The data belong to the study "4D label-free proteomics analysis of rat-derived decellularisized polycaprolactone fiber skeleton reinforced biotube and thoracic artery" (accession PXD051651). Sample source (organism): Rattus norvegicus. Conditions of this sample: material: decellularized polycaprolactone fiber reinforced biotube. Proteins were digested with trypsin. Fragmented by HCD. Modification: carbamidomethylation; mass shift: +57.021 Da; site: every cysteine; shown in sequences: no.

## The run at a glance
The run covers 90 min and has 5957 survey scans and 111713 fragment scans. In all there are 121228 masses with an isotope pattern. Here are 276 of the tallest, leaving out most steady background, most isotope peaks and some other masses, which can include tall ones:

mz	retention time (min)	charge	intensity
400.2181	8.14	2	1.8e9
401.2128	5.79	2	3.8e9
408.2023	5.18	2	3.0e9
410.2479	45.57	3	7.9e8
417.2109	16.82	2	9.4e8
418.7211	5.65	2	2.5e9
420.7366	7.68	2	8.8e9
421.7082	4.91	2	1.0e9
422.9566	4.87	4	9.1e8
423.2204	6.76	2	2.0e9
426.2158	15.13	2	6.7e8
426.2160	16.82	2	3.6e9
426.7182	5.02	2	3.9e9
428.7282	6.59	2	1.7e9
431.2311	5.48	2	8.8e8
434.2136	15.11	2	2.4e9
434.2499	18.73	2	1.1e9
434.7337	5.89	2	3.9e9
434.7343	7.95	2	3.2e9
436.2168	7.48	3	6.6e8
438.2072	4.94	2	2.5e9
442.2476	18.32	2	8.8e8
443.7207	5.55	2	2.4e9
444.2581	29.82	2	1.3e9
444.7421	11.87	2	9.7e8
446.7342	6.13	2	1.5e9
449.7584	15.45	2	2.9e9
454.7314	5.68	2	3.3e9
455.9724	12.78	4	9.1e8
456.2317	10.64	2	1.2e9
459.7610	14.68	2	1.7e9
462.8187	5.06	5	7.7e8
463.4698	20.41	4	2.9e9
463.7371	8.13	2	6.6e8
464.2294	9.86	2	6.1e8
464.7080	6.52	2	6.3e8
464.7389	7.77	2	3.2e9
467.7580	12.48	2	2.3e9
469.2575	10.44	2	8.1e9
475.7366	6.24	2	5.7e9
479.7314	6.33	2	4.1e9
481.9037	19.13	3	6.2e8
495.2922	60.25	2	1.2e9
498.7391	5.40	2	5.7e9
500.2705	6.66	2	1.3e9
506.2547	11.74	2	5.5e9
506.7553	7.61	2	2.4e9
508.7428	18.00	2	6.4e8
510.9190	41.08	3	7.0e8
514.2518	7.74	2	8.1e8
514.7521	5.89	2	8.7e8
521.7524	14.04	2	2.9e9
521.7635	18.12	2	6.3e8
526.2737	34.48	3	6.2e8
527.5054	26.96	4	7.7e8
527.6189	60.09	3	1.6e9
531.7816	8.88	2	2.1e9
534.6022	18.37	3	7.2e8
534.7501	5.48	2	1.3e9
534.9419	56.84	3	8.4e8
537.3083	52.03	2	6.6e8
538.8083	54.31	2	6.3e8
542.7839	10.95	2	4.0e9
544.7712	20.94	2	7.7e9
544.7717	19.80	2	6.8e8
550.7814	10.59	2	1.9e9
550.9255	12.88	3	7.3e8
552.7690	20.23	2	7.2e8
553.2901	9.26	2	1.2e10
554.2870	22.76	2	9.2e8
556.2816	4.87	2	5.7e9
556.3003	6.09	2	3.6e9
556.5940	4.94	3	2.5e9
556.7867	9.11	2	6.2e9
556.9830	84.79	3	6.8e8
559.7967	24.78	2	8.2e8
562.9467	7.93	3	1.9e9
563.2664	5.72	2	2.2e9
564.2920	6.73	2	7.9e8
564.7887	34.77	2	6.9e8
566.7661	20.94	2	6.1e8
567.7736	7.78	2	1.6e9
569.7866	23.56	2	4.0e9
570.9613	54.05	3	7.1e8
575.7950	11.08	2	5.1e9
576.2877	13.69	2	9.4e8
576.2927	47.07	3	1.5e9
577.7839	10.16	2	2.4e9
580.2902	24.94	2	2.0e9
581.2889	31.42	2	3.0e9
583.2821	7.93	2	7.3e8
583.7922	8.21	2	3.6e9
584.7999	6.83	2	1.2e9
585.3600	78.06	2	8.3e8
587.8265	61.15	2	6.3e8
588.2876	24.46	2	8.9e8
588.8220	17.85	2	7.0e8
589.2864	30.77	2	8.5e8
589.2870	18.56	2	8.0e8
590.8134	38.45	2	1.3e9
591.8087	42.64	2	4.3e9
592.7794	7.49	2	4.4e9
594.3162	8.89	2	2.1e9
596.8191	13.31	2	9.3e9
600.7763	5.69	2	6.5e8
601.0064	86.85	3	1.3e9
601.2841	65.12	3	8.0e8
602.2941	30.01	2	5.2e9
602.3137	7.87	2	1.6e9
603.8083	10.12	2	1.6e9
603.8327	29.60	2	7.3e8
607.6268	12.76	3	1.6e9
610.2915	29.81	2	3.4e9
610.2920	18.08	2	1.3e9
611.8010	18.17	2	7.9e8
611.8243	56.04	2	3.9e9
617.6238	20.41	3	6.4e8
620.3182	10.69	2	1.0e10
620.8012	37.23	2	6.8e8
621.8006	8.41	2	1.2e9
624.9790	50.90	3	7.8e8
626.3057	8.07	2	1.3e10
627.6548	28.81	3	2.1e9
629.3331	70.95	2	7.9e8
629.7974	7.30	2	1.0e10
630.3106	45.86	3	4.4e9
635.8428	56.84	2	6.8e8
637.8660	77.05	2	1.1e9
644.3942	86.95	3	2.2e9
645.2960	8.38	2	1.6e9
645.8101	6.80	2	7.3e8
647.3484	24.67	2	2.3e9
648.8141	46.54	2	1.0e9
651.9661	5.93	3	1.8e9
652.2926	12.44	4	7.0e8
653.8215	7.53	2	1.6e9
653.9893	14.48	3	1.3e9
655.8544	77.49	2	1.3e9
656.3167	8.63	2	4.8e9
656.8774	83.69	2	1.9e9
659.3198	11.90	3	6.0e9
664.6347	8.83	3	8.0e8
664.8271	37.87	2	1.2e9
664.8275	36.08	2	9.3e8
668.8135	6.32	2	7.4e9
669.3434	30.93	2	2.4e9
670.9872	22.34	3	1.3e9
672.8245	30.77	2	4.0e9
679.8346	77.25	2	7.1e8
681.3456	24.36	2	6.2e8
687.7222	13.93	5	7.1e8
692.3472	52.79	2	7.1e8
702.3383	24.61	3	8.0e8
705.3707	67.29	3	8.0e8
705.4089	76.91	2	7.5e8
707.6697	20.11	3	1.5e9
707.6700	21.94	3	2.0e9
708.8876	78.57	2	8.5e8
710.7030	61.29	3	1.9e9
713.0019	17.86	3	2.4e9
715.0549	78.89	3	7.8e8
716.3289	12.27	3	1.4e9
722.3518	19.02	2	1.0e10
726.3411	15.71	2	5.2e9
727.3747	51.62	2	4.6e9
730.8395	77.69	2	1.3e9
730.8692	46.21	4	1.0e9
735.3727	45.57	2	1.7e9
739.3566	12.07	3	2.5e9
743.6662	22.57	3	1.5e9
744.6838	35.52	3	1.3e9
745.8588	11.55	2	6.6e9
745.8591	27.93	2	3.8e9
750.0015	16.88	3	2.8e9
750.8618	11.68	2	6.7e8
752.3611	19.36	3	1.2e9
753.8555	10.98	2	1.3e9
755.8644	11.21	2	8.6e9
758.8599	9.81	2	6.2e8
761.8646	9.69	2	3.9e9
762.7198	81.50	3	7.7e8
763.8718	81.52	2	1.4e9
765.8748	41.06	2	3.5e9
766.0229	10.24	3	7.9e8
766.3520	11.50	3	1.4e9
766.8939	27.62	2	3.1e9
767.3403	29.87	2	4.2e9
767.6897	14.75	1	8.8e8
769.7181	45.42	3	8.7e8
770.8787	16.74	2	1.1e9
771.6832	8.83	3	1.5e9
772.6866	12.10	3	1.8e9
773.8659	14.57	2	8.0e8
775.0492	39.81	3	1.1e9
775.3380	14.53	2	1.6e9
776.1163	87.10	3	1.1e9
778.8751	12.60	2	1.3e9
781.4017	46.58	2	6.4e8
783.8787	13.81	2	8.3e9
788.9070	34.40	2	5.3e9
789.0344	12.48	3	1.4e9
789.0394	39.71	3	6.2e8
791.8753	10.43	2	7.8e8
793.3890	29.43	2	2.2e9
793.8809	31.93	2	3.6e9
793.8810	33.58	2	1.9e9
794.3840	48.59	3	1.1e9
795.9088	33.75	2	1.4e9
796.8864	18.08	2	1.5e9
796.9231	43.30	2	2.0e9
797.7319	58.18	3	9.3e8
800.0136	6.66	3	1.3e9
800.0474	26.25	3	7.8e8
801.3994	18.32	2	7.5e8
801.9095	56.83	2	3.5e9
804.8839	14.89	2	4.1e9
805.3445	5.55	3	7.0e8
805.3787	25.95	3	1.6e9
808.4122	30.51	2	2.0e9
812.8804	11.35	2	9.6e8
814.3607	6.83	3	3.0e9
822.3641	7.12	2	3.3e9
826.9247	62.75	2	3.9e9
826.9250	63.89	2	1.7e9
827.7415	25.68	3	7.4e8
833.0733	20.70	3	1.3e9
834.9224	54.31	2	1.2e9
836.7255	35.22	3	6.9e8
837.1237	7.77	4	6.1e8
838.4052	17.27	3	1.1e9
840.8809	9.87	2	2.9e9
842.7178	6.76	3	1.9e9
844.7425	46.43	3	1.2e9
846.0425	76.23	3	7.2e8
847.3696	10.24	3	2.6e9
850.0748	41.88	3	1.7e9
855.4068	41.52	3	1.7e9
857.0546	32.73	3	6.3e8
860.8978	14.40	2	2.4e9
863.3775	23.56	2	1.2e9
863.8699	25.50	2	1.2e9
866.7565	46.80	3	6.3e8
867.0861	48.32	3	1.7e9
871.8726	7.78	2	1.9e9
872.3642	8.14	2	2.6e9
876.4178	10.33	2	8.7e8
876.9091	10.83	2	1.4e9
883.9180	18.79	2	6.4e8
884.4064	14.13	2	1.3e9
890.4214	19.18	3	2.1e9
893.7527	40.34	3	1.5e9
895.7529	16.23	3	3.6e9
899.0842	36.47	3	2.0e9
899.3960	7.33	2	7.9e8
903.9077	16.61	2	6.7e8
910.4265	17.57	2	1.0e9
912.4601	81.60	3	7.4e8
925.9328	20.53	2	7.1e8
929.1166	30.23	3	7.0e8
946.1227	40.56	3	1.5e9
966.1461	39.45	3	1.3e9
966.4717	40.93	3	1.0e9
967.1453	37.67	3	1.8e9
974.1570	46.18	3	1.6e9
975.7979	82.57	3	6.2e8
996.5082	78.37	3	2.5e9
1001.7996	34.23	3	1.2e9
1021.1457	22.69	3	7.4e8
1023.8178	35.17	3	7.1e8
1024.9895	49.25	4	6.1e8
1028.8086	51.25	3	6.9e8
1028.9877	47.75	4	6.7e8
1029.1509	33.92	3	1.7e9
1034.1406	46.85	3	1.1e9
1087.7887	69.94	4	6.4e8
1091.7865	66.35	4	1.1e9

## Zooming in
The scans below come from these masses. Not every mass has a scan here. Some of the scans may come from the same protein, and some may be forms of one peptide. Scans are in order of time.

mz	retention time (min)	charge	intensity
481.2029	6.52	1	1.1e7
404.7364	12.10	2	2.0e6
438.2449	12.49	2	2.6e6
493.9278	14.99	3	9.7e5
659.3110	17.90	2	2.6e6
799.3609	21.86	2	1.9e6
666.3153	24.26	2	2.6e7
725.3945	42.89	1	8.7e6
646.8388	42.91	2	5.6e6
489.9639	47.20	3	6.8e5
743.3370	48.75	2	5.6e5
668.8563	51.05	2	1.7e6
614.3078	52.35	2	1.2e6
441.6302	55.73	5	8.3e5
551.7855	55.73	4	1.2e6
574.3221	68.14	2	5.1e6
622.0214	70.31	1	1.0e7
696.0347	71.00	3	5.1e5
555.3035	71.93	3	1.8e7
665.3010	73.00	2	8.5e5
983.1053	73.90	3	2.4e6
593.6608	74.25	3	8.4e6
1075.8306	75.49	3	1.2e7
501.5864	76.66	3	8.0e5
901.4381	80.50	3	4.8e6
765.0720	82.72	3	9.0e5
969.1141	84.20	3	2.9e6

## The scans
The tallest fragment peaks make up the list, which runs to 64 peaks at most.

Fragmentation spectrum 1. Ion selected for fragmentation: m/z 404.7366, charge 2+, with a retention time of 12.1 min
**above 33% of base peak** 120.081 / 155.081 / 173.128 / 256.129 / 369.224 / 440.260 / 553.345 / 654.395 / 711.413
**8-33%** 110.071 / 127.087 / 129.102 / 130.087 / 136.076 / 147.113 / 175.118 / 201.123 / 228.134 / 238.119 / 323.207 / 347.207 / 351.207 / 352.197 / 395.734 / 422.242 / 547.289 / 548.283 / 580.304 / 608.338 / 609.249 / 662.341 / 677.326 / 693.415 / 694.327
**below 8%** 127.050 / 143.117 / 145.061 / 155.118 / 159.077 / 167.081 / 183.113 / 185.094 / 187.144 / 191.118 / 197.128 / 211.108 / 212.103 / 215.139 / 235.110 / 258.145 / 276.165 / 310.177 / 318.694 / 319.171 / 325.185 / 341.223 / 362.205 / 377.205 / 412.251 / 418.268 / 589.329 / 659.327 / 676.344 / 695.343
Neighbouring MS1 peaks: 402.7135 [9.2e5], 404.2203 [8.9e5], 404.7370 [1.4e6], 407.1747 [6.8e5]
Matched peaks: 175.118 y1, 369.224 y3, 440.260 y4, 553.345 y5, 654.395 y6, 711.413 y7, 155.081 b2, 256.129 b3, 352.197 y3-NH3, 318.694 y6-H2O++, 347.207 y7-H2O++, 238.119 b3-H2O, 422.242 b5-H2O, 127.087 a2, 228.134 a3, 395.734 precursor-H2O++, 159.077 internal-GT, 187.144 internal-TL-CO, 197.128 internal-TL-H2O, 215.139 internal-TL
Proposed sequence: PGTLAPPR
Conf.: 99%
Source protein: Antigen peptide transporter 2 (TAP2C, Q63521)

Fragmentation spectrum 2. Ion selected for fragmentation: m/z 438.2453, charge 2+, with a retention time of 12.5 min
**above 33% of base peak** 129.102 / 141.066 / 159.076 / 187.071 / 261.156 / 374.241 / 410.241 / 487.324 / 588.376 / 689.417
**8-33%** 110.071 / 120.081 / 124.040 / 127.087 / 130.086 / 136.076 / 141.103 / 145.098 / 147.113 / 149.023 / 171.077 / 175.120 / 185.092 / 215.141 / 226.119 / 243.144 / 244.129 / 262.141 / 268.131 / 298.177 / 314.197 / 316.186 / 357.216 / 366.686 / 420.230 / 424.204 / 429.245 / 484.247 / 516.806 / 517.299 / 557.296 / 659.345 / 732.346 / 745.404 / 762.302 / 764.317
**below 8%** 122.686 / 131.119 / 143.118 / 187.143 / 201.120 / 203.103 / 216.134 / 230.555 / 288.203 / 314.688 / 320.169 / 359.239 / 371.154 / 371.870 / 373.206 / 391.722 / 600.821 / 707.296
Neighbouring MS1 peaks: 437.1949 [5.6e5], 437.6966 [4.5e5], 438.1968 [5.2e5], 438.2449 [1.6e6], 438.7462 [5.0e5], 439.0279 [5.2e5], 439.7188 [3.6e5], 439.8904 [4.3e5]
Matched peaks: 147.113 y1, 261.156 y2, 374.241 y3, 487.324 y4, 588.376 y5, 689.417 y6, 187.071 b2, 129.102 y1-H2O, 130.086 y1-NH3, 243.144 y2-H2O, 244.129 y2-NH3, 357.216 y3-NH3, 371.154 b4-H2O, 159.076 a2, 185.092 internal-TT-H2O, 187.143 internal-TL-CO, 203.103 internal-TT, 215.141 internal-TL, 298.177 internal-TTL-H2O, 316.186 internal-TTL
Proposed sequence: GETTLLNK
Conf.: 99%
Source protein: Vascular cell adhesion protein 1 (Vcam1, P29534)

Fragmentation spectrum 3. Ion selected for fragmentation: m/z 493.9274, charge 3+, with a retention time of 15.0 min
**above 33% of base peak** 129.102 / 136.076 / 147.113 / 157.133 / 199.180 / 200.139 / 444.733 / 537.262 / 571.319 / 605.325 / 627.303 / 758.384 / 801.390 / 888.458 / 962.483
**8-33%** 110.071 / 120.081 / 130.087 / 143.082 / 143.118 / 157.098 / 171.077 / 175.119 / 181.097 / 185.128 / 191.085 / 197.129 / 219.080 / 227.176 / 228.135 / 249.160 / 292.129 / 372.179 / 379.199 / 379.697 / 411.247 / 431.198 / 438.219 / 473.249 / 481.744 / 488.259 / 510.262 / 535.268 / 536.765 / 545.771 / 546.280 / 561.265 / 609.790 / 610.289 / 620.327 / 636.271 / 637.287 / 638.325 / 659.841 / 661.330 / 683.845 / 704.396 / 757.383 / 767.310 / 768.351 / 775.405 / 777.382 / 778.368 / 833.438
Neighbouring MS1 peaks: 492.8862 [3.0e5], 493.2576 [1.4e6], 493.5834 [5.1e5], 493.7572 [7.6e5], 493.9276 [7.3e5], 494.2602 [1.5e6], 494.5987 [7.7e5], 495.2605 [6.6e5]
Matched peaks: 175.119 y1, 411.247 y3, 605.325 y5, 704.396 y6, 833.438 y7, 962.483 y8, 481.744 y8++, 545.771 y9++, 627.303 y10++, 683.845 y11++, 227.176 b2, 535.268 b9++, 536.765 y9-H2O++, 537.262 y9-NH3++, 199.180 a2, 488.259 precursor-NH3+++, 110.071 H immonium, 136.076 Y immonium
Proposed sequence: LLYQEEVGHHVR
Conf.: 99%
Source protein: Antigen peptide transporter 2 (TAP2C, Q63521)

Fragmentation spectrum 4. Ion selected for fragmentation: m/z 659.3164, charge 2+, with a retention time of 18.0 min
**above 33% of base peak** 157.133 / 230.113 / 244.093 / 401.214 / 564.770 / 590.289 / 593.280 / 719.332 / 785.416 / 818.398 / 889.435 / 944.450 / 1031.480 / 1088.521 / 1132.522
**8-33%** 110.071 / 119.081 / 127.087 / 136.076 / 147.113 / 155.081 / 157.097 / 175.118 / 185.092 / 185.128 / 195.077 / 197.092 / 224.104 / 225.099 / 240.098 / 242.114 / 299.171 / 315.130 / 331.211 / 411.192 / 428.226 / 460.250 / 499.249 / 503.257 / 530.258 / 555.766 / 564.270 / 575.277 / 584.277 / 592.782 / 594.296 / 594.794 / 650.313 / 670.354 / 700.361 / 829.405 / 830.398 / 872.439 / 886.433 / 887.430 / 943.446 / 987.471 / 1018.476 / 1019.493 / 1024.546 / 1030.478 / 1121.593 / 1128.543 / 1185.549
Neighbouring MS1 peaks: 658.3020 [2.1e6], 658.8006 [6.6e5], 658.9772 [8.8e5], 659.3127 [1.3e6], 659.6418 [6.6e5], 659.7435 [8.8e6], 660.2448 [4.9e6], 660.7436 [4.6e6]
Matched peaks: 175.118 y1, 460.250 y4, 575.277 y5, 785.416 y7, 872.439 y8, 987.471 y9, 1088.521 y10, 230.113 b2, 670.354 y6-H2O, 650.313 precursor-H2O++
Proposed sequence: TQTDSPLN(deam)GEVR
Conf.: 98%
Source protein: Vascular cell adhesion protein 1 (Vcam1, P29534)

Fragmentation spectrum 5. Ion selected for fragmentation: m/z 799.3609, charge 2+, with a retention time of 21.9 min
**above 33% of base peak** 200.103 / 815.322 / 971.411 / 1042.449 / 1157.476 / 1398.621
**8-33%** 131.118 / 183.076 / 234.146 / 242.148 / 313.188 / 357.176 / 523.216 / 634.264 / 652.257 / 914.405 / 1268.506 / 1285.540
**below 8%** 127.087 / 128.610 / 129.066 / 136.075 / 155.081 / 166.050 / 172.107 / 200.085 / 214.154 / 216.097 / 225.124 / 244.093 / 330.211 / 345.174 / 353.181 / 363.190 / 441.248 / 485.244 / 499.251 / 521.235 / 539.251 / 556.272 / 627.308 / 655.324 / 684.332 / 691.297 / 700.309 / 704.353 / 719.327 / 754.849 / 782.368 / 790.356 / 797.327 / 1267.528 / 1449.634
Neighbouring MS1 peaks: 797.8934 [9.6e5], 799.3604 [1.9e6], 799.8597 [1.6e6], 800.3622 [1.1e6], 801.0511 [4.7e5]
Matched peaks: 234.146 y2, 363.190 y3, 523.216 y4, 652.257 y5, 815.322 y6, 971.411 y8, 1042.449 y9, 1157.476 y10, 1285.540 y11, 1398.621 y12, 200.103 b2, 313.188 b3, 441.248 b4, 556.272 b5, 627.308 b6, 684.332 b7, 345.174 y3-H2O, 1267.528 y11-H2O, 1268.506 y11-NH3, 634.264 y11-H2O++, 691.297 y12-NH3++, 183.076 b2-NH3, 539.251 b5-NH3, 172.107 a2, 790.356 precursor-H2O++, 129.066 internal-AG, 214.154 internal-QL-CO, 216.097 internal-QD-CO, 242.148 internal-QL, 244.093 internal-QD, 357.176 internal-LQD, 136.075 Y immonium
Proposed sequence: AQLQDAGVYECESK
Conf.: 99%
Source protein: Vascular cell adhesion protein 1 (Vcam1, P29534)

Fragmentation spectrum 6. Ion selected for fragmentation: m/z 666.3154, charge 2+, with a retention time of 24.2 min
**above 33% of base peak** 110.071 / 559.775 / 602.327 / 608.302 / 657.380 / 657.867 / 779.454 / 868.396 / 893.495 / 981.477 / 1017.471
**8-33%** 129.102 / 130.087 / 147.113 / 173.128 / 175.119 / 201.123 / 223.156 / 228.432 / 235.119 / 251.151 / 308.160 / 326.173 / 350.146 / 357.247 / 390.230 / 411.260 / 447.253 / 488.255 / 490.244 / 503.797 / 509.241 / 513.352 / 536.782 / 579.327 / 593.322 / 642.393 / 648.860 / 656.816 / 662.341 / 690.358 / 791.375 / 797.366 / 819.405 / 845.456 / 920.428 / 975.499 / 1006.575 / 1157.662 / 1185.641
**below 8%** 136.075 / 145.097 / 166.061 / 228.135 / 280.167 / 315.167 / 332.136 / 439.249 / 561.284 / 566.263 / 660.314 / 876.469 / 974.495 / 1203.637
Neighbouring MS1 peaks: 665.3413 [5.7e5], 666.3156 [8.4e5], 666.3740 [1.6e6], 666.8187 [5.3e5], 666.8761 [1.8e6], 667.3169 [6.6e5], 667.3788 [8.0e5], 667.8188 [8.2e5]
Matched peaks: 175.119 y1, 490.244 y4, 561.284 y5, 662.341 y6, 791.375 y7, 920.428 y8, 1017.471 y9, 509.241 y9++, 566.263 y10++, 201.123 b2, 315.167 b3, 173.128 a2
Proposed sequence: SINPEETAPSMR
Conf.: 90%
Source protein: Gamma-secretase subunit APH-1 (Aph1bl2, A0A8I6A315)

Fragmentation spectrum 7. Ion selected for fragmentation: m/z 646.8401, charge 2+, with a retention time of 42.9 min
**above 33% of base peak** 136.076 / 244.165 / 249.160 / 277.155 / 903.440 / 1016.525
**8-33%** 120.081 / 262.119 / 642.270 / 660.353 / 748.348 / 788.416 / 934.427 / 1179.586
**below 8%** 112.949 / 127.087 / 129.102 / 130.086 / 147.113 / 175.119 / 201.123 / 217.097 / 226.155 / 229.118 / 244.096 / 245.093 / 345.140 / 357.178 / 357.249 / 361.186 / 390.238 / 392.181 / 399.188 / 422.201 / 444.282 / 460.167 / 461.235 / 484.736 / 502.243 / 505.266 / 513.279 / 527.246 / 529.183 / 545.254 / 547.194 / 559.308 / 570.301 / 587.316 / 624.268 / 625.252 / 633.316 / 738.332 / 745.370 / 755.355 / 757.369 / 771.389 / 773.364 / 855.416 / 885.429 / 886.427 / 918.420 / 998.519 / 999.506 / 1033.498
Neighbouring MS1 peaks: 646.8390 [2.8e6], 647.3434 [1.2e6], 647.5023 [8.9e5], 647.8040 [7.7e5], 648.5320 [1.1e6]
Matched peaks: 147.113 y1, 244.165 y2, 357.249 y3, 444.282 y4, 559.308 y5, 660.353 y6, 788.416 y7, 903.440 y8, 1016.525 y9, 1179.586 y10, 277.155 b2, 390.238 b3, 505.266 b4, 129.102 y1-H2O, 130.086 y1-NH3, 226.155 y2-H2O, 771.389 y7-NH3, 885.429 y8-H2O, 998.519 y9-H2O, 999.506 y9-NH3, 918.420 b8-H2O, 249.160 a2, 201.123 internal-SI, 229.118 internal-ID, 345.140 internal-DQT, 357.178 internal-IDQ, 392.181 internal-YID, 460.167 internal-DQTD, 136.076 Y immonium, 886.427 y8-H2O 13C
Proposed sequence: LYIDQTDSIPK
Conf.: 99%
Source protein: Vascular cell adhesion protein 1 (Vcam1, P29534)
Probably co-isolated: FNVWDTAGQEK (2+, m/z 647.81): 262.119 b2, 361.186 b3, 461.235 y4, 633.316 y6, 748.348 y7, 934.427 y8, 1033.498 y9

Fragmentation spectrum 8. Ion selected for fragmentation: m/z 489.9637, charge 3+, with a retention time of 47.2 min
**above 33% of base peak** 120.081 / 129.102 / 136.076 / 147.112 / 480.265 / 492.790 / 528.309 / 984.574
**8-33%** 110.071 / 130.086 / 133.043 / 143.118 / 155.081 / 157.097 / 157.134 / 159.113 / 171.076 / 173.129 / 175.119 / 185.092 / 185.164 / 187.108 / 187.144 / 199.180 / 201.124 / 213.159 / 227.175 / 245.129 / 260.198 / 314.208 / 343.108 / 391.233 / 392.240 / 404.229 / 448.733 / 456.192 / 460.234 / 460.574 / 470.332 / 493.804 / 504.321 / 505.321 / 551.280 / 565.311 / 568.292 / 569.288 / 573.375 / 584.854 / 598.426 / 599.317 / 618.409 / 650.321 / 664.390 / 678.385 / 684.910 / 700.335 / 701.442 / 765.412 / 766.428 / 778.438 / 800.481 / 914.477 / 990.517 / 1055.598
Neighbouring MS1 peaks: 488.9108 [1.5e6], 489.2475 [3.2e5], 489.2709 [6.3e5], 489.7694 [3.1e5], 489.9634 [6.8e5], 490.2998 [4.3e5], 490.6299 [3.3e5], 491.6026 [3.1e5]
Matched peaks: 147.112 y1, 260.198 y2, 187.144 y3++, 470.332 y4, 598.426 y5, 800.481 y7, 984.574 y9, 492.790 y9++, 1055.598 y10, 528.309 y10++, 584.854 y11++, 684.910 y13++, 187.108 b2, 129.102 y1-H2O, 130.086 y1-NH3, 392.240 y7-NH3++, 159.113 a2, 314.208 internal-SIL
Proposed sequence: VSILAPSSDKPLIK
Conf.: 99%
Source protein: ATP binding cassette subfamily D member 4 (Abcd4, A0A8I5ZKA9)

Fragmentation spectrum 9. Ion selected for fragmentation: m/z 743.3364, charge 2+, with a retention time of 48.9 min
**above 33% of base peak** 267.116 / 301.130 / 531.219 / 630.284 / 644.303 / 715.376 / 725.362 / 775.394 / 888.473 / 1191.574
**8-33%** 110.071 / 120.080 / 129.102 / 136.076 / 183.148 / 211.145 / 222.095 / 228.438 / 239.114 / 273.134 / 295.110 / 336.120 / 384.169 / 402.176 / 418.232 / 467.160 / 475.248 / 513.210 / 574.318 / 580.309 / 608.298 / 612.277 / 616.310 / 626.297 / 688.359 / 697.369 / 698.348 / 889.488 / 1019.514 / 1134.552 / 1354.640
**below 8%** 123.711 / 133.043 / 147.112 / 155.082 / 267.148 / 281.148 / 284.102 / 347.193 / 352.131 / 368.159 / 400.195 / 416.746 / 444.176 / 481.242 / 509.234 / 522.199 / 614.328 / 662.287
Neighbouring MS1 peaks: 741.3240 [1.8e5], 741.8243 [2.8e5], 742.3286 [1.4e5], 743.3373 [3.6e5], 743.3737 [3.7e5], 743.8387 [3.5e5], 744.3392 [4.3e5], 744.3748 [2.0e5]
Matched peaks: 147.112 y1, 347.193 y3, 418.232 y4, 475.248 y5, 574.318 y6, 688.359 y7, 775.394 y8, 888.473 y9, 1019.514 y10, 1134.552 y11, 1191.574 y12, 1354.640 y13, 295.110 b2, 352.131 b3, 467.160 b4, 129.102 y1-H2O, 267.116 a2, 336.120 internal-YGD, 136.076 Y immonium
Proposed sequence: MYGDMLSNVGAAEK
Conf.: 99%
Source protein: Antigen peptide transporter 2 (TAP2C, Q63521)

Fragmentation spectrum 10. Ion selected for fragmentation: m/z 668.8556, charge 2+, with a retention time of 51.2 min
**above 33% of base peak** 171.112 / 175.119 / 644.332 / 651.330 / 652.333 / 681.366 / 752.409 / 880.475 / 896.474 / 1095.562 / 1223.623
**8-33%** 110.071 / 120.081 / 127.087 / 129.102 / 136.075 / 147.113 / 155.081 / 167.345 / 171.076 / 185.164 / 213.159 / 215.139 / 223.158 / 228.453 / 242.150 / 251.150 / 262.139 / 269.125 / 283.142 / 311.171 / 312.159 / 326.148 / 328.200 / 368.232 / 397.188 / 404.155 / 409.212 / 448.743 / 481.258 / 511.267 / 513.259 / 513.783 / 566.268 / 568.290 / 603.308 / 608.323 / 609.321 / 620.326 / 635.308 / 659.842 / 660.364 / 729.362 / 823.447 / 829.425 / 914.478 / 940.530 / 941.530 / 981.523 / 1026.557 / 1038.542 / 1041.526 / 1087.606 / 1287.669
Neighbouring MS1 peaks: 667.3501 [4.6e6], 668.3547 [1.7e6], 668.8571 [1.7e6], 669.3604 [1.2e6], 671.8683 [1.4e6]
Matched peaks: 175.119 y1, 568.290 y4, 681.366 y5, 752.409 y6, 823.447 y7, 880.475 y8, 981.523 y9, 1038.542 y10, 1095.562 y11, 1223.623 y13, 171.112 b2, 242.150 b3, 511.267 y10-NH3++, 603.308 y13-H2O++, 914.478 b11-H2O, 659.842 precursor-H2O++, 136.075 Y immonium
Proposed sequence: IGAGGTGAALYVMR
Conf.: 99%
Source protein: Cytochrome c oxidase subunit NDUFA4 (Ndufa4, A6IDY9)

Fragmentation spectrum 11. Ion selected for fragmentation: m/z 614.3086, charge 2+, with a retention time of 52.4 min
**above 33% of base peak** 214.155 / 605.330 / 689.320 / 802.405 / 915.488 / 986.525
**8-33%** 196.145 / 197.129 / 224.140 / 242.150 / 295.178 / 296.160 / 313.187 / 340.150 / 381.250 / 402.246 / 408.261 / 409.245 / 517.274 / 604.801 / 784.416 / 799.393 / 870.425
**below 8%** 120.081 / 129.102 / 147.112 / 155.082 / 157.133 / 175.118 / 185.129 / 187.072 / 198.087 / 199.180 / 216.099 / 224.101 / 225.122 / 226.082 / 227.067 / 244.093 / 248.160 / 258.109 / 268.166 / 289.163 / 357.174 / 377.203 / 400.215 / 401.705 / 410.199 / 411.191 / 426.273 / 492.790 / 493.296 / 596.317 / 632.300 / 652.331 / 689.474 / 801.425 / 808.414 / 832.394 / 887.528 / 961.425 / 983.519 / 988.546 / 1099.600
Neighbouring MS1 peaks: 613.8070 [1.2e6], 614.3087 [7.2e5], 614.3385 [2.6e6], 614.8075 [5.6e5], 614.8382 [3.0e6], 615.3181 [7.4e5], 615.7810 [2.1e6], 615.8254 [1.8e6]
Matched peaks: 147.112 y1, 248.160 y2, 377.203 y3, 652.331 y5, 799.393 y6, 870.425 y7, 983.519 y8, 244.093 b2, 357.174 b3, 129.102 y1-H2O, 226.082 b2-H2O, 227.067 b2-NH3, 340.150 b3-NH3, 410.199 b4-H2O, 411.191 b4-NH3, 832.394 b7-H2O, 961.425 b8-H2O, 216.099 a2, 604.801 precursor-H2O++, 120.081 F immonium
Proposed sequence: QDLAFFQETK via the M+1 peak
Conf.: 90%
Source protein: Antigen peptide transporter 2 (TAP2C, Q63521)

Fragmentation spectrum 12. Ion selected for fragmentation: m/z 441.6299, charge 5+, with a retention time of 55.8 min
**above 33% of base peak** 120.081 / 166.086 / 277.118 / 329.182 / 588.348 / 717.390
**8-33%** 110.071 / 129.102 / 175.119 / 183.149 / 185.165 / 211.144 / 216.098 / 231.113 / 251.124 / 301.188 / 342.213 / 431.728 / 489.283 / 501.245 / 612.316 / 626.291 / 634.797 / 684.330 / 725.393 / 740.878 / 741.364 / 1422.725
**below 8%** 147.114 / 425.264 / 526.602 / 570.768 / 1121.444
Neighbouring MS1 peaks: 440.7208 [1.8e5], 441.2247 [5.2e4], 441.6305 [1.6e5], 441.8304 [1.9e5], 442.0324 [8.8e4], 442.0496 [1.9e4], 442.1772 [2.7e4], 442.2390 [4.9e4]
Matched peaks: 175.119 y1, 425.264 y3, 725.393 y5, 431.728 y6++, 570.768 y8++, 634.797 y9++, 684.330 y10++, 740.878 y11++, 526.602 y12+++, 626.291 y9-NH3++, 185.165 a2, 110.071 H immonium
Proposed sequence: VLLDGEPLVQYDHHYLHR
Conf.: 99%
Source protein: Antigen peptide transporter 2 (TAP2C, Q63521)

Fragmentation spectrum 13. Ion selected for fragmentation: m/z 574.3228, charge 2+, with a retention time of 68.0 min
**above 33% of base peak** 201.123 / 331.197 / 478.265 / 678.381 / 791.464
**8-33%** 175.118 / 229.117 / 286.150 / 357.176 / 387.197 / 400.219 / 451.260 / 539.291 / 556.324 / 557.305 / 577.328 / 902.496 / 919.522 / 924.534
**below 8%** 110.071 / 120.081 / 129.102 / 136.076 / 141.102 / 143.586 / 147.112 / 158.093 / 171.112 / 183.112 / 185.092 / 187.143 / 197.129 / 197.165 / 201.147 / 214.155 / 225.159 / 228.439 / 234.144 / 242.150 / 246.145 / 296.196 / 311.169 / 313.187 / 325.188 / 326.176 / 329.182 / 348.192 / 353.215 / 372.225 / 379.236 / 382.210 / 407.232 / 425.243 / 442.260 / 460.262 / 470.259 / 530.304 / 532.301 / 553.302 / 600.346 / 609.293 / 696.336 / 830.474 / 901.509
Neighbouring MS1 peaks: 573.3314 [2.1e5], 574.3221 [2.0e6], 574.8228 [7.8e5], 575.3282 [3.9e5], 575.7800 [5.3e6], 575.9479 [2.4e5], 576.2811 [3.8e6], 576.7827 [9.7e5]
Matched peaks: 147.112 y1, 234.144 y2, 331.197 y3, 478.265 y4, 577.328 y5, 678.381 y6, 791.464 y7, 919.522 y8, 460.262 y8++, 229.117 b2, 357.176 b3, 470.259 b4, 129.102 y1-H2O, 313.187 y3-H2O, 901.509 y8-H2O, 902.496 y8-NH3, 451.260 y8-H2O++, 553.302 b5-H2O, 201.123 a2, 329.182 a3, 185.092 internal-PS, 214.155 internal-IQ-CO, 242.150 internal-IQ, 348.192 internal-TVF, 120.081 F immonium
Proposed sequence: DIQLTVFPSK
Conf.: 99%
Source protein: Vascular cell adhesion protein 1 (Vcam1, P29534)

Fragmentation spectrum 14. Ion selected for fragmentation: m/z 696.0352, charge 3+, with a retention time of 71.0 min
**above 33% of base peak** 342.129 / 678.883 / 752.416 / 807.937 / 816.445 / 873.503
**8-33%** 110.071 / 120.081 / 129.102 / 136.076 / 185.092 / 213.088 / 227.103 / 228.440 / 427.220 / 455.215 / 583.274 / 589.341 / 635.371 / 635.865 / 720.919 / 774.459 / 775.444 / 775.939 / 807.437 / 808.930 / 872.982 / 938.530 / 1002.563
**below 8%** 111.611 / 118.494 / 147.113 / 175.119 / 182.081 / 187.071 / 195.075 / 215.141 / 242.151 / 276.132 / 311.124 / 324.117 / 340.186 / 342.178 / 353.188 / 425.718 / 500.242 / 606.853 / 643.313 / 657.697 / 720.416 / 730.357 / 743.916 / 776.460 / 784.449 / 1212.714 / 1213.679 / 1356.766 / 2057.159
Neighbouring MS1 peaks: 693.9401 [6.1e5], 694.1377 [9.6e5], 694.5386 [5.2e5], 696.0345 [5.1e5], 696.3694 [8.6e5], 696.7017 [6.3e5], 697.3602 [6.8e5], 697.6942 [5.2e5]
Matched peaks: 147.113 y1, 589.341 y5, 774.459 y7, 1002.563 y9, 1212.714 y11, 606.853 y11++, 635.371 y12++, 1356.766 y13, 678.883 y13++, 752.416 y14++, 816.445 y15++, 872.982 y16++, 657.697 y18+++, 213.088 b2, 342.129 b3, 455.215 b4, 583.274 b5, 129.102 y1-H2O, 720.416 y14-CH4SO++, 743.916 y14-NH3++, 784.449 y15-CH4SO++, 807.437 y15-H2O++, 807.937 y15-NH3++, 195.075 b2-H2O, 324.117 b3-H2O, 185.092 a2, 427.220 a4, 227.103 internal-PE, 242.151 internal-IQ, 340.186 internal-PEI, 120.081 F immonium
Proposed sequence: DPEIQFSGPLEVGKPVM(ox)VK
Conf.: 99%
Source protein: Vascular cell adhesion protein 1 (Vcam1, P29534)

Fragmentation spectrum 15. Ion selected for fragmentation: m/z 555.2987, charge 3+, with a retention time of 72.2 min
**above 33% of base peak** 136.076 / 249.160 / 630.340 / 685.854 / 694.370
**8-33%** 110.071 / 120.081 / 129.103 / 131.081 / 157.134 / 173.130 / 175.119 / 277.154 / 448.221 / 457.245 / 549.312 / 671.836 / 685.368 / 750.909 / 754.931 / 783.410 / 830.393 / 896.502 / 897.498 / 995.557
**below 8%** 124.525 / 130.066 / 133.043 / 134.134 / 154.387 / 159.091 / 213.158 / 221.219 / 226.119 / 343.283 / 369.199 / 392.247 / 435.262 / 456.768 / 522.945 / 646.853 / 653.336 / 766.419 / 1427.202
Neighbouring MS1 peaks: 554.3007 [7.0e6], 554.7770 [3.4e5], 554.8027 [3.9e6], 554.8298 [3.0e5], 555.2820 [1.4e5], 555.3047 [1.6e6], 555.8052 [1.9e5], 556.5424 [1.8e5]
Matched peaks: 175.119 y1, 392.247 y6++, 456.768 y7++, 630.340 y10++, 694.370 y11++, 750.909 y12++, 277.154 b2, 685.368 y11-H2O++, 685.854 y11-NH3++, 249.160 a2, 120.081 F immonium, 136.076 Y immonium
Proposed sequence: YLQFAEELIRPER
Conf.: 90%
Source protein: DNA replication licensing factor MCM6 (Mcm6, A0ABK0L4H1)

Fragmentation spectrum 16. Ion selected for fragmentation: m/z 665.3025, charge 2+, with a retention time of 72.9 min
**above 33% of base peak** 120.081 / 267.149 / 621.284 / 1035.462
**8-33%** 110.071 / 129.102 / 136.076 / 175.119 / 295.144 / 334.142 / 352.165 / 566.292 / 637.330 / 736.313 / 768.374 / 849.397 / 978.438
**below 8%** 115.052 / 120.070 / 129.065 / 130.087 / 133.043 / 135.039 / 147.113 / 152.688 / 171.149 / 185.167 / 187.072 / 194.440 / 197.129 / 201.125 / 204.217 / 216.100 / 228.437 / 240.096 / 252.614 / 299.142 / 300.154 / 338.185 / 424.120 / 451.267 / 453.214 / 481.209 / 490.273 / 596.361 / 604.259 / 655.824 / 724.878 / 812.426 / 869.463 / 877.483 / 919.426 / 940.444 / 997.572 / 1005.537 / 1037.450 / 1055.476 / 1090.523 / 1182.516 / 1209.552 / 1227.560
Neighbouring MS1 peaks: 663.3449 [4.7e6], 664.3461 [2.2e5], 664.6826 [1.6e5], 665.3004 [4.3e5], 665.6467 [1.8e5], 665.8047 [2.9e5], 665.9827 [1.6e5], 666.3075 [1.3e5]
Matched peaks: 175.119 y1, 621.284 y5, 736.313 y6, 849.397 y7, 978.438 y8, 1035.462 y9, 295.144 b2, 352.165 b3, 481.209 b4, 604.259 y5-NH3, 267.149 a2, 453.214 a4, 187.072 internal-GE, 300.154 internal-GEI, 334.142 internal-FGE, 120.081 F immonium
Proposed sequence: FFGEIDPSMMR
Conf.: 99%
Source protein: a variant or close relative of Voltage-dependent calcium channel subunit alpha-2/delta-1 (Cacna2d1, P54290)

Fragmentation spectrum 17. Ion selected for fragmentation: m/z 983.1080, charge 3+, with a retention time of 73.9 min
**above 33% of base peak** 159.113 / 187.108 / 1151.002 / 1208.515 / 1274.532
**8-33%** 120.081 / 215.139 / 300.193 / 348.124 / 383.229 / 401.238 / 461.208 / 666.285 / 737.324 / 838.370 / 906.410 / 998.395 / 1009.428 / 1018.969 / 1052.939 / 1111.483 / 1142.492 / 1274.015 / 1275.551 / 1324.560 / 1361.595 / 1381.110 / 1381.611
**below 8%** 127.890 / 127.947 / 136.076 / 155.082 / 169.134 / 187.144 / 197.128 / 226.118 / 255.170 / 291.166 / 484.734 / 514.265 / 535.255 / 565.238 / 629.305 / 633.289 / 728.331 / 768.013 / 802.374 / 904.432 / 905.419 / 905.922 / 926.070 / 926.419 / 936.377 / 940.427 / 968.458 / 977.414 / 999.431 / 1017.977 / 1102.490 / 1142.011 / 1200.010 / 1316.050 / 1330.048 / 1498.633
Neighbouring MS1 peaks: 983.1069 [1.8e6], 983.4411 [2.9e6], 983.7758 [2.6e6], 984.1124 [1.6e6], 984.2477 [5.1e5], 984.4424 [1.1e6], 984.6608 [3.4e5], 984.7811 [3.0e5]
Matched peaks: 291.166 y3, 565.238 y5, 666.285 y6, 737.324 y7, 838.370 y8, 998.395 y9, 1111.483 y10, 1274.532 y11, 1361.595 y12, 1498.633 y13, 1009.428 y17++, 1052.939 y18++, 1102.490 y19++, 1151.002 y20++, 1208.515 y21++, 1274.015 y22++, 1324.560 y23++, 1381.110 y24++, 187.108 b2, 300.193 b3, 401.238 b4, 1142.011 y20-H2O++, 1142.492 y20-NH3++, 1200.010 y21-NH3++, 1316.050 y23-NH3++, 383.229 b4-H2O, 514.265 b5-H2O, 629.305 b6-H2O, 159.113 a2, 977.414 precursor-NH3+++, 169.134 internal-PV-CO, 187.144 internal-LT-CO, 197.128 internal-PV, 215.139 internal-LT, 348.124 internal-TMD, 461.208 internal-LTMD, 120.081 F immonium, 136.076 Y immonium, 1381.611 y24++ 13C
Proposed sequence: SVLTMDPVSFENEHSYLCTATCNSGK
Conf.: 90%
Source protein: Vascular cell adhesion protein 1 (Vcam1, P29534)

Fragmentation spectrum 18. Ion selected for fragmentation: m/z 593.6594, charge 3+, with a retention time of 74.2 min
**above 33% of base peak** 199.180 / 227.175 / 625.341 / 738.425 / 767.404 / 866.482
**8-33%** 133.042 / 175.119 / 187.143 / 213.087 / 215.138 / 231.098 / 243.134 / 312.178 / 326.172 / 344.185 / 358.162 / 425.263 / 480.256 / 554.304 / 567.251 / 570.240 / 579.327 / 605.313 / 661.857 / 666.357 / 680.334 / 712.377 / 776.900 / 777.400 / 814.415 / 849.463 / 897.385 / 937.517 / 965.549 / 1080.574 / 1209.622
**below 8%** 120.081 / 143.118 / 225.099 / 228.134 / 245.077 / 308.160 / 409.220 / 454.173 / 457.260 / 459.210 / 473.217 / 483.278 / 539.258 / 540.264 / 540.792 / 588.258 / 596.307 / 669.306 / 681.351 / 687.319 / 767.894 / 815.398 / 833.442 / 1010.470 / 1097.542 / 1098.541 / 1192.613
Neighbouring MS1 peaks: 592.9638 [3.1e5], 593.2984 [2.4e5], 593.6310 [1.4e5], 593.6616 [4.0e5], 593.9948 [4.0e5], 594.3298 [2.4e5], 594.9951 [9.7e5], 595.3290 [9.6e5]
Matched peaks: 175.119 y1, 312.178 y2, 425.263 y3, 554.304 y4, 625.341 y5, 738.425 y6, 866.482 y7, 965.549 y8, 483.278 y8++, 1080.574 y9, 540.792 y9++, 1209.622 y10, 605.313 y10++, 661.857 y11++, 712.377 y12++, 776.900 y13++, 833.442 y14++, 227.175 b2, 457.260 b4, 814.415 b7, 849.463 y7-NH3, 596.307 y10-H2O++, 767.894 y13-H2O++, 199.180 a2, 187.143 internal-TL-CO, 213.087 internal-ET-H2O, 215.138 internal-TL, 228.134 internal-VQ, 231.098 internal-ET, 243.134 internal-LE, 245.077 internal-ED, 358.162 internal-LED, 459.210 internal-TLED, 777.400 y13++ 13C
Proposed sequence: LLETLEDVQIAELHR
Conf.: 99%
Source protein: Platelet-derived growth factor receptor beta (Pdgfrb, Q05030)

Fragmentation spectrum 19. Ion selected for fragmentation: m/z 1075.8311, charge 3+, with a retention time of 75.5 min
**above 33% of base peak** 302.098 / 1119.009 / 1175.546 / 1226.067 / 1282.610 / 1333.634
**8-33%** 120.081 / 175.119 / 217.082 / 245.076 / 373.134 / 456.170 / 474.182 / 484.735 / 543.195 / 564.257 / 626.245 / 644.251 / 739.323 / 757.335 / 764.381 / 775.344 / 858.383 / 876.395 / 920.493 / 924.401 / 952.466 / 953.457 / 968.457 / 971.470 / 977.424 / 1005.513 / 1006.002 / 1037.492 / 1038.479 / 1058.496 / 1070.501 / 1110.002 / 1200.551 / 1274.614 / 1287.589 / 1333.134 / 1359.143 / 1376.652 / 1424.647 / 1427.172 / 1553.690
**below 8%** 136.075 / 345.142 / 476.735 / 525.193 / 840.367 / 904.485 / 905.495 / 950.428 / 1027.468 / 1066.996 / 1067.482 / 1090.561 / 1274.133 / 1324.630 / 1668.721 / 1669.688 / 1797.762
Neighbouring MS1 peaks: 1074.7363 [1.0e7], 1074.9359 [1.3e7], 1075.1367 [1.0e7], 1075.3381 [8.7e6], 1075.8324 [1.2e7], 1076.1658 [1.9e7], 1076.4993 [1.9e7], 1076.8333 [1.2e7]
Matched peaks: 175.119 y1, 564.257 y4, 764.381 y6, 924.401 y7, 1037.492 y8, 1200.551 y9, 1287.589 y10, 1424.647 y11, 1553.690 y12, 1668.721 y13, 1797.762 y14, 977.424 y16++, 1119.009 y19++, 1175.546 y20++, 1226.067 y21++, 1282.610 y22++, 1333.134 y23++, 1376.652 y24++, 1427.172 y25++, 245.076 b2, 302.098 b3, 373.134 b4, 474.182 b5, 775.344 b8, 876.395 b9, 1110.002 y19-H2O++, 1324.630 y23-NH3++, 456.170 b5-H2O, 644.251 b7-H2O, 757.335 b8-H2O, 858.383 b9-H2O, 971.470 b10-H2O, 1058.496 b11-H2O, 217.082 a2, 345.142 a4, 136.075 Y immonium, 1333.634 y23++ 13C
Proposed sequence: DEGATSTLTLSPVGVEDEHSYLCTVTCQR
Conf.: 99%
Source protein: Vascular cell adhesion protein 1 (Vcam1, P29534)

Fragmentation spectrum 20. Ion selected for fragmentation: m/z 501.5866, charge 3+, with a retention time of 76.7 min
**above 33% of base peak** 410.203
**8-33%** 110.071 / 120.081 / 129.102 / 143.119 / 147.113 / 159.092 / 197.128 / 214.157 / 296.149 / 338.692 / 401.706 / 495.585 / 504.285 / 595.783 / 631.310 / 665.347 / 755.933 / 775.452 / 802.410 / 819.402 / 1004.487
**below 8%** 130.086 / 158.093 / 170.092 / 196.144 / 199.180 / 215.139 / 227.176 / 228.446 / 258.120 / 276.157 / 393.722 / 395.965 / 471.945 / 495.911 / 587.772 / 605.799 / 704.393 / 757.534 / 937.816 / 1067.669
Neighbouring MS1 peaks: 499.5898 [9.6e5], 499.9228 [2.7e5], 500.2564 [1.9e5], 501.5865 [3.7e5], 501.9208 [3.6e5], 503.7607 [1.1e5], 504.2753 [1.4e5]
Matched peaks: 147.113 y1, 276.157 y2, 665.347 y5, 802.410 y6, 401.706 y6++, 1004.487 y8, 595.783 y9++, 631.310 y10++, 129.102 y1-H2O, 130.086 y1-NH3, 605.799 b10-NH3++, 214.157 a2, 495.585 precursor-H2O+++, 495.911 precursor-NH3+++, 110.071 H immonium, 120.081 F immonium, 159.092 W immonium
Proposed sequence: QLAWAMHFLEEK
Conf.: 99%
Source protein: Tyrosine-protein kinase JAK2 (Jak2, Q62689)

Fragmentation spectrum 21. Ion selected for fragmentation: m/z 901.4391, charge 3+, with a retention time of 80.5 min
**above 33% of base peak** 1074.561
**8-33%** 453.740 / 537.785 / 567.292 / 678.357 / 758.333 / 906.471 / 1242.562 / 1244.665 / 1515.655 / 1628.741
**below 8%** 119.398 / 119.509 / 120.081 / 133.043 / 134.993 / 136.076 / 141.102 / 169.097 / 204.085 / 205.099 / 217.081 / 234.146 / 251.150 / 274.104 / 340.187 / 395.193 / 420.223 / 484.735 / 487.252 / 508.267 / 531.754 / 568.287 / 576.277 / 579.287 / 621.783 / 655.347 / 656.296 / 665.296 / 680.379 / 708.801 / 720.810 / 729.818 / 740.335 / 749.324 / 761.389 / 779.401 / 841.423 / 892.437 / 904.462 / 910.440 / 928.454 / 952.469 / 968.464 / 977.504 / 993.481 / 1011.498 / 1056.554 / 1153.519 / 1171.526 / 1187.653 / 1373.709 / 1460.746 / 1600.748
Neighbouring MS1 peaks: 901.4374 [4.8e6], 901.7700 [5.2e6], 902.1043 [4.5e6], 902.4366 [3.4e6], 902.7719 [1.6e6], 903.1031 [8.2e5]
Matched peaks: 234.146 y2, 420.223 y3, 567.292 y4, 680.379 y5, 906.471 y7, 453.740 y7++, 977.504 y8, 1074.561 y9, 537.785 y9++, 1187.653 y10, 1244.665 y11, 1373.709 y12, 1460.746 y13, 251.150 b2, 579.287 b6, 678.357 b7, 779.401 b8, 910.440 b9, 1011.498 b10, 1171.526 b11, 1242.562 b12, 621.783 b12++, 665.296 b13++, 729.818 b14++, 1515.655 b15, 758.333 b15++, 1628.741 b16, 1056.554 y9-H2O, 761.389 b8-H2O, 892.437 b9-H2O, 993.481 b10-H2O, 1153.519 b11-H2O, 656.296 b13-H2O++, 720.810 b14-H2O++, 749.324 b15-H2O++, 1600.748 a16, 141.102 internal-PA-CO, 169.097 internal-PA, 217.081 internal-SE, 274.104 internal-SEG, 340.187 internal-PEI, 395.193 internal-PAPE, 487.252 internal-PEIF, 655.347 internal-PAPEIF, 120.081 F immonium, 133.043 C(cam) immonium
Proposed sequence: LHEGAAVTMTCASEGLPAPEIFWSK
Conf.: 99%
Source protein: Vascular cell adhesion protein 1 (Vcam1, P29534)

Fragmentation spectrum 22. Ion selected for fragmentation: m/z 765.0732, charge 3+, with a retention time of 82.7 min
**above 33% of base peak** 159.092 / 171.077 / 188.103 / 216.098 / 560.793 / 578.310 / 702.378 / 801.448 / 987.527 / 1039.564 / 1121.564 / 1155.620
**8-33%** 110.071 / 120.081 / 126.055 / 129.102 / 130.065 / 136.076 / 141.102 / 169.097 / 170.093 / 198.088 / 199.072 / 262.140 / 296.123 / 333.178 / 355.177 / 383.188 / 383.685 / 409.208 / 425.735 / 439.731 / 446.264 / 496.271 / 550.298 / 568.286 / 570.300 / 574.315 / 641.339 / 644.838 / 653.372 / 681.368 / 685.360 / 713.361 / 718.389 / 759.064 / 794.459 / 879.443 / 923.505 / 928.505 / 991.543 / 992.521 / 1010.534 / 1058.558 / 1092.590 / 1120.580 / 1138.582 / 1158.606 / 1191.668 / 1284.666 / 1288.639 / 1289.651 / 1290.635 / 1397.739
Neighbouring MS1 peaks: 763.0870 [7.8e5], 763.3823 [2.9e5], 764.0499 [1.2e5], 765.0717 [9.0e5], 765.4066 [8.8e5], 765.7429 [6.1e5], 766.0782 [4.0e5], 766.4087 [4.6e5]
Matched peaks: 262.140 y2, 333.178 y3, 446.264 y4, 574.315 y5, 702.378 y6, 801.448 y7, 987.527 y8, 1058.558 y9, 1155.620 y10, 578.310 y10++, 1284.666 y11, 1397.739 y12, 1039.564 y18++, 216.098 b2, 1138.582 b10, 129.102 y1-H2O, 685.360 y6-NH3, 198.088 b2-H2O, 199.072 b2-NH3, 296.123 b3-NH3, 409.208 b4-NH3, 383.188 b7-H2O++, 383.685 b7-NH3++, 879.443 b8-NH3, 439.731 b8-H2O++, 991.543 b9-H2O, 992.521 b9-NH3, 496.271 b9-H2O++, 1120.580 b10-H2O, 1121.564 b10-NH3, 560.793 b10-H2O++, 1289.651 b12-NH3, 644.838 b12-H2O++, 188.103 a2, 759.064 precursor-H2O+++, 141.102 internal-PA-CO, 169.097 internal-PA, 355.177 internal-PAW, 568.286 internal-PLYGH, 681.368 internal-PLYGHL, 110.071 H immonium, 136.076 Y immonium, 159.092 W immonium
Proposed sequence: QSPLYGHLLEPAWVQQLADK
Conf.: 99%
Source protein: Xyloside xylosyltransferase 1 (Xxylt1, D4ADL7)

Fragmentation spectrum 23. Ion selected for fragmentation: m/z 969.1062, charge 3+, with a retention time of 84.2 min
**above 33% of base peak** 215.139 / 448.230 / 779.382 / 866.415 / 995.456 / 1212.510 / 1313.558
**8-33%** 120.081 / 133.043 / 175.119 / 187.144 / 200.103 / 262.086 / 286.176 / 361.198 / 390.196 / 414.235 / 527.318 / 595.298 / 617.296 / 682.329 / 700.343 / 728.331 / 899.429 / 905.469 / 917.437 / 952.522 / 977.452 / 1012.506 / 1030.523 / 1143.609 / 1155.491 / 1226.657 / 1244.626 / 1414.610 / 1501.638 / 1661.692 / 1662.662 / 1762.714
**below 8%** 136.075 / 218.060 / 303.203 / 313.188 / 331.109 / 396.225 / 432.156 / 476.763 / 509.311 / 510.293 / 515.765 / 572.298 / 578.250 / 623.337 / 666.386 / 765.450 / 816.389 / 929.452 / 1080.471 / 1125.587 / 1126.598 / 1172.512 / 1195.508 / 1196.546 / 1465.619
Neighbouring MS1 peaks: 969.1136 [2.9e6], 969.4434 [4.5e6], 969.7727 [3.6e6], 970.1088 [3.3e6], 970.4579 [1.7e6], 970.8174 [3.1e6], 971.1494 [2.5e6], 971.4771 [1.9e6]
Matched peaks: 175.119 y1, 361.198 y2, 448.230 y3, 595.298 y4, 682.329 y5, 779.382 y6, 390.196 y6++, 866.415 y7, 995.456 y8, 1155.491 y9, 578.250 y9++, 1212.510 y10, 1313.558 y11, 1414.610 y12, 1501.638 y13, 1762.714 y15, 215.139 b2, 286.176 b3, 414.235 b4, 527.318 b5, 917.437 b9, 1030.523 b10, 1143.609 b11, 977.452 y8-H2O, 396.225 b4-H2O, 509.311 b5-H2O, 510.293 b5-NH3, 899.429 b9-H2O, 1012.506 b10-H2O, 187.144 a2, 200.103 internal-AQ, 218.060 internal-GC, 262.086 internal-TC, 313.188 internal-LAQ, 120.081 F immonium, 133.043 C(cam) immonium
Proposed sequence: TLAQIGDSMLLTCSTTGCESPSFSWR
Conf.: 99%
Source protein: Vascular cell adhesion protein 1 (Vcam1, P29534)

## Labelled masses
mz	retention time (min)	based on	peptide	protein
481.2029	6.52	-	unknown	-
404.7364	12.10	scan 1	PGTLAPPR	TAP2C
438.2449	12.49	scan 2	GETTLLNK	Vcam1
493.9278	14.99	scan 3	LLYQEEVGHHVR	TAP2C
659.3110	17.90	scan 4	TQTDSPLN(deam)GEVR	Vcam1
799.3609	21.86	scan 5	AQLQDAGVYECESK	Vcam1
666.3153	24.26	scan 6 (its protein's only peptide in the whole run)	SINPEETAPSMR	Aph1bl2 (rests on one peptide)
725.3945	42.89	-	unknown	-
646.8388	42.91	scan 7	LYIDQTDSIPK	Vcam1
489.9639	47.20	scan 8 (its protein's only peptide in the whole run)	VSILAPSSDKPLIK	Abcd4 (rests on one peptide)
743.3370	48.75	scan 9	MYGDMLSNVGAAEK	TAP2C
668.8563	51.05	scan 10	IGAGGTGAALYVMR	Ndufa4
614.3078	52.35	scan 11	QDLAFFQETK via the M+1 peak	TAP2C
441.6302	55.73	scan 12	VLLDGEPLVQYDHHYLHR	TAP2C
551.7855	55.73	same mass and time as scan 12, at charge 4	VLLDGEPLVQYDHHYLHR	TAP2C
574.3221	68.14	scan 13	DIQLTVFPSK	Vcam1
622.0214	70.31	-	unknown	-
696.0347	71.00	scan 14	DPEIQFSGPLEVGKPVM(ox)VK	Vcam1
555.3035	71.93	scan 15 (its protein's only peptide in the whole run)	YLQFAEELIRPER	Mcm6 (rests on one peptide)
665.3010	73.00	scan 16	FFGEIDPSMMR	a variant or close relative of Cacna2d1
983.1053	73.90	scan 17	SVLTMDPVSFENEHSYLCTATCNSGK	Vcam1
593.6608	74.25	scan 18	LLETLEDVQIAELHR	Pdgfrb
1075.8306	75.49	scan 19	DEGATSTLTLSPVGVEDEHSYLCTVTCQR	Vcam1
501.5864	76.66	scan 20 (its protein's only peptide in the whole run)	QLAWAMHFLEEK	Jak2 (rests on one peptide)
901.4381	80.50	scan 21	LHEGAAVTMTCASEGLPAPEIFWSK	Vcam1
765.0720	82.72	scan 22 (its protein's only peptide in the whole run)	QSPLYGHLLEPAWVQQLADK	Xxylt1 (rests on one peptide)
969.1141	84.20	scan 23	TLAQIGDSMLLTCSTTGCESPSFSWR	Vcam1

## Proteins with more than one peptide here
- Scans 1, 3, 9, 11 and 12: 5 peptides of Antigen peptide transporter 2 (TAP2C, Q63521). These scans cover residues 236-245, 413-424, 429-442, 456-463 and 527-544 of its 703 residues.
- Scans 2, 4, 5, 7, 13, 14, 17, 19, 21 and 23: 10 peptides of Vascular cell adhesion protein 1 (Vcam1, P29534). These scans cover residues 35-60, 78-103, 118-136, 199-209, 236-260, 349-389, 443-450, 602-611 and 658-671 of its 739 residues.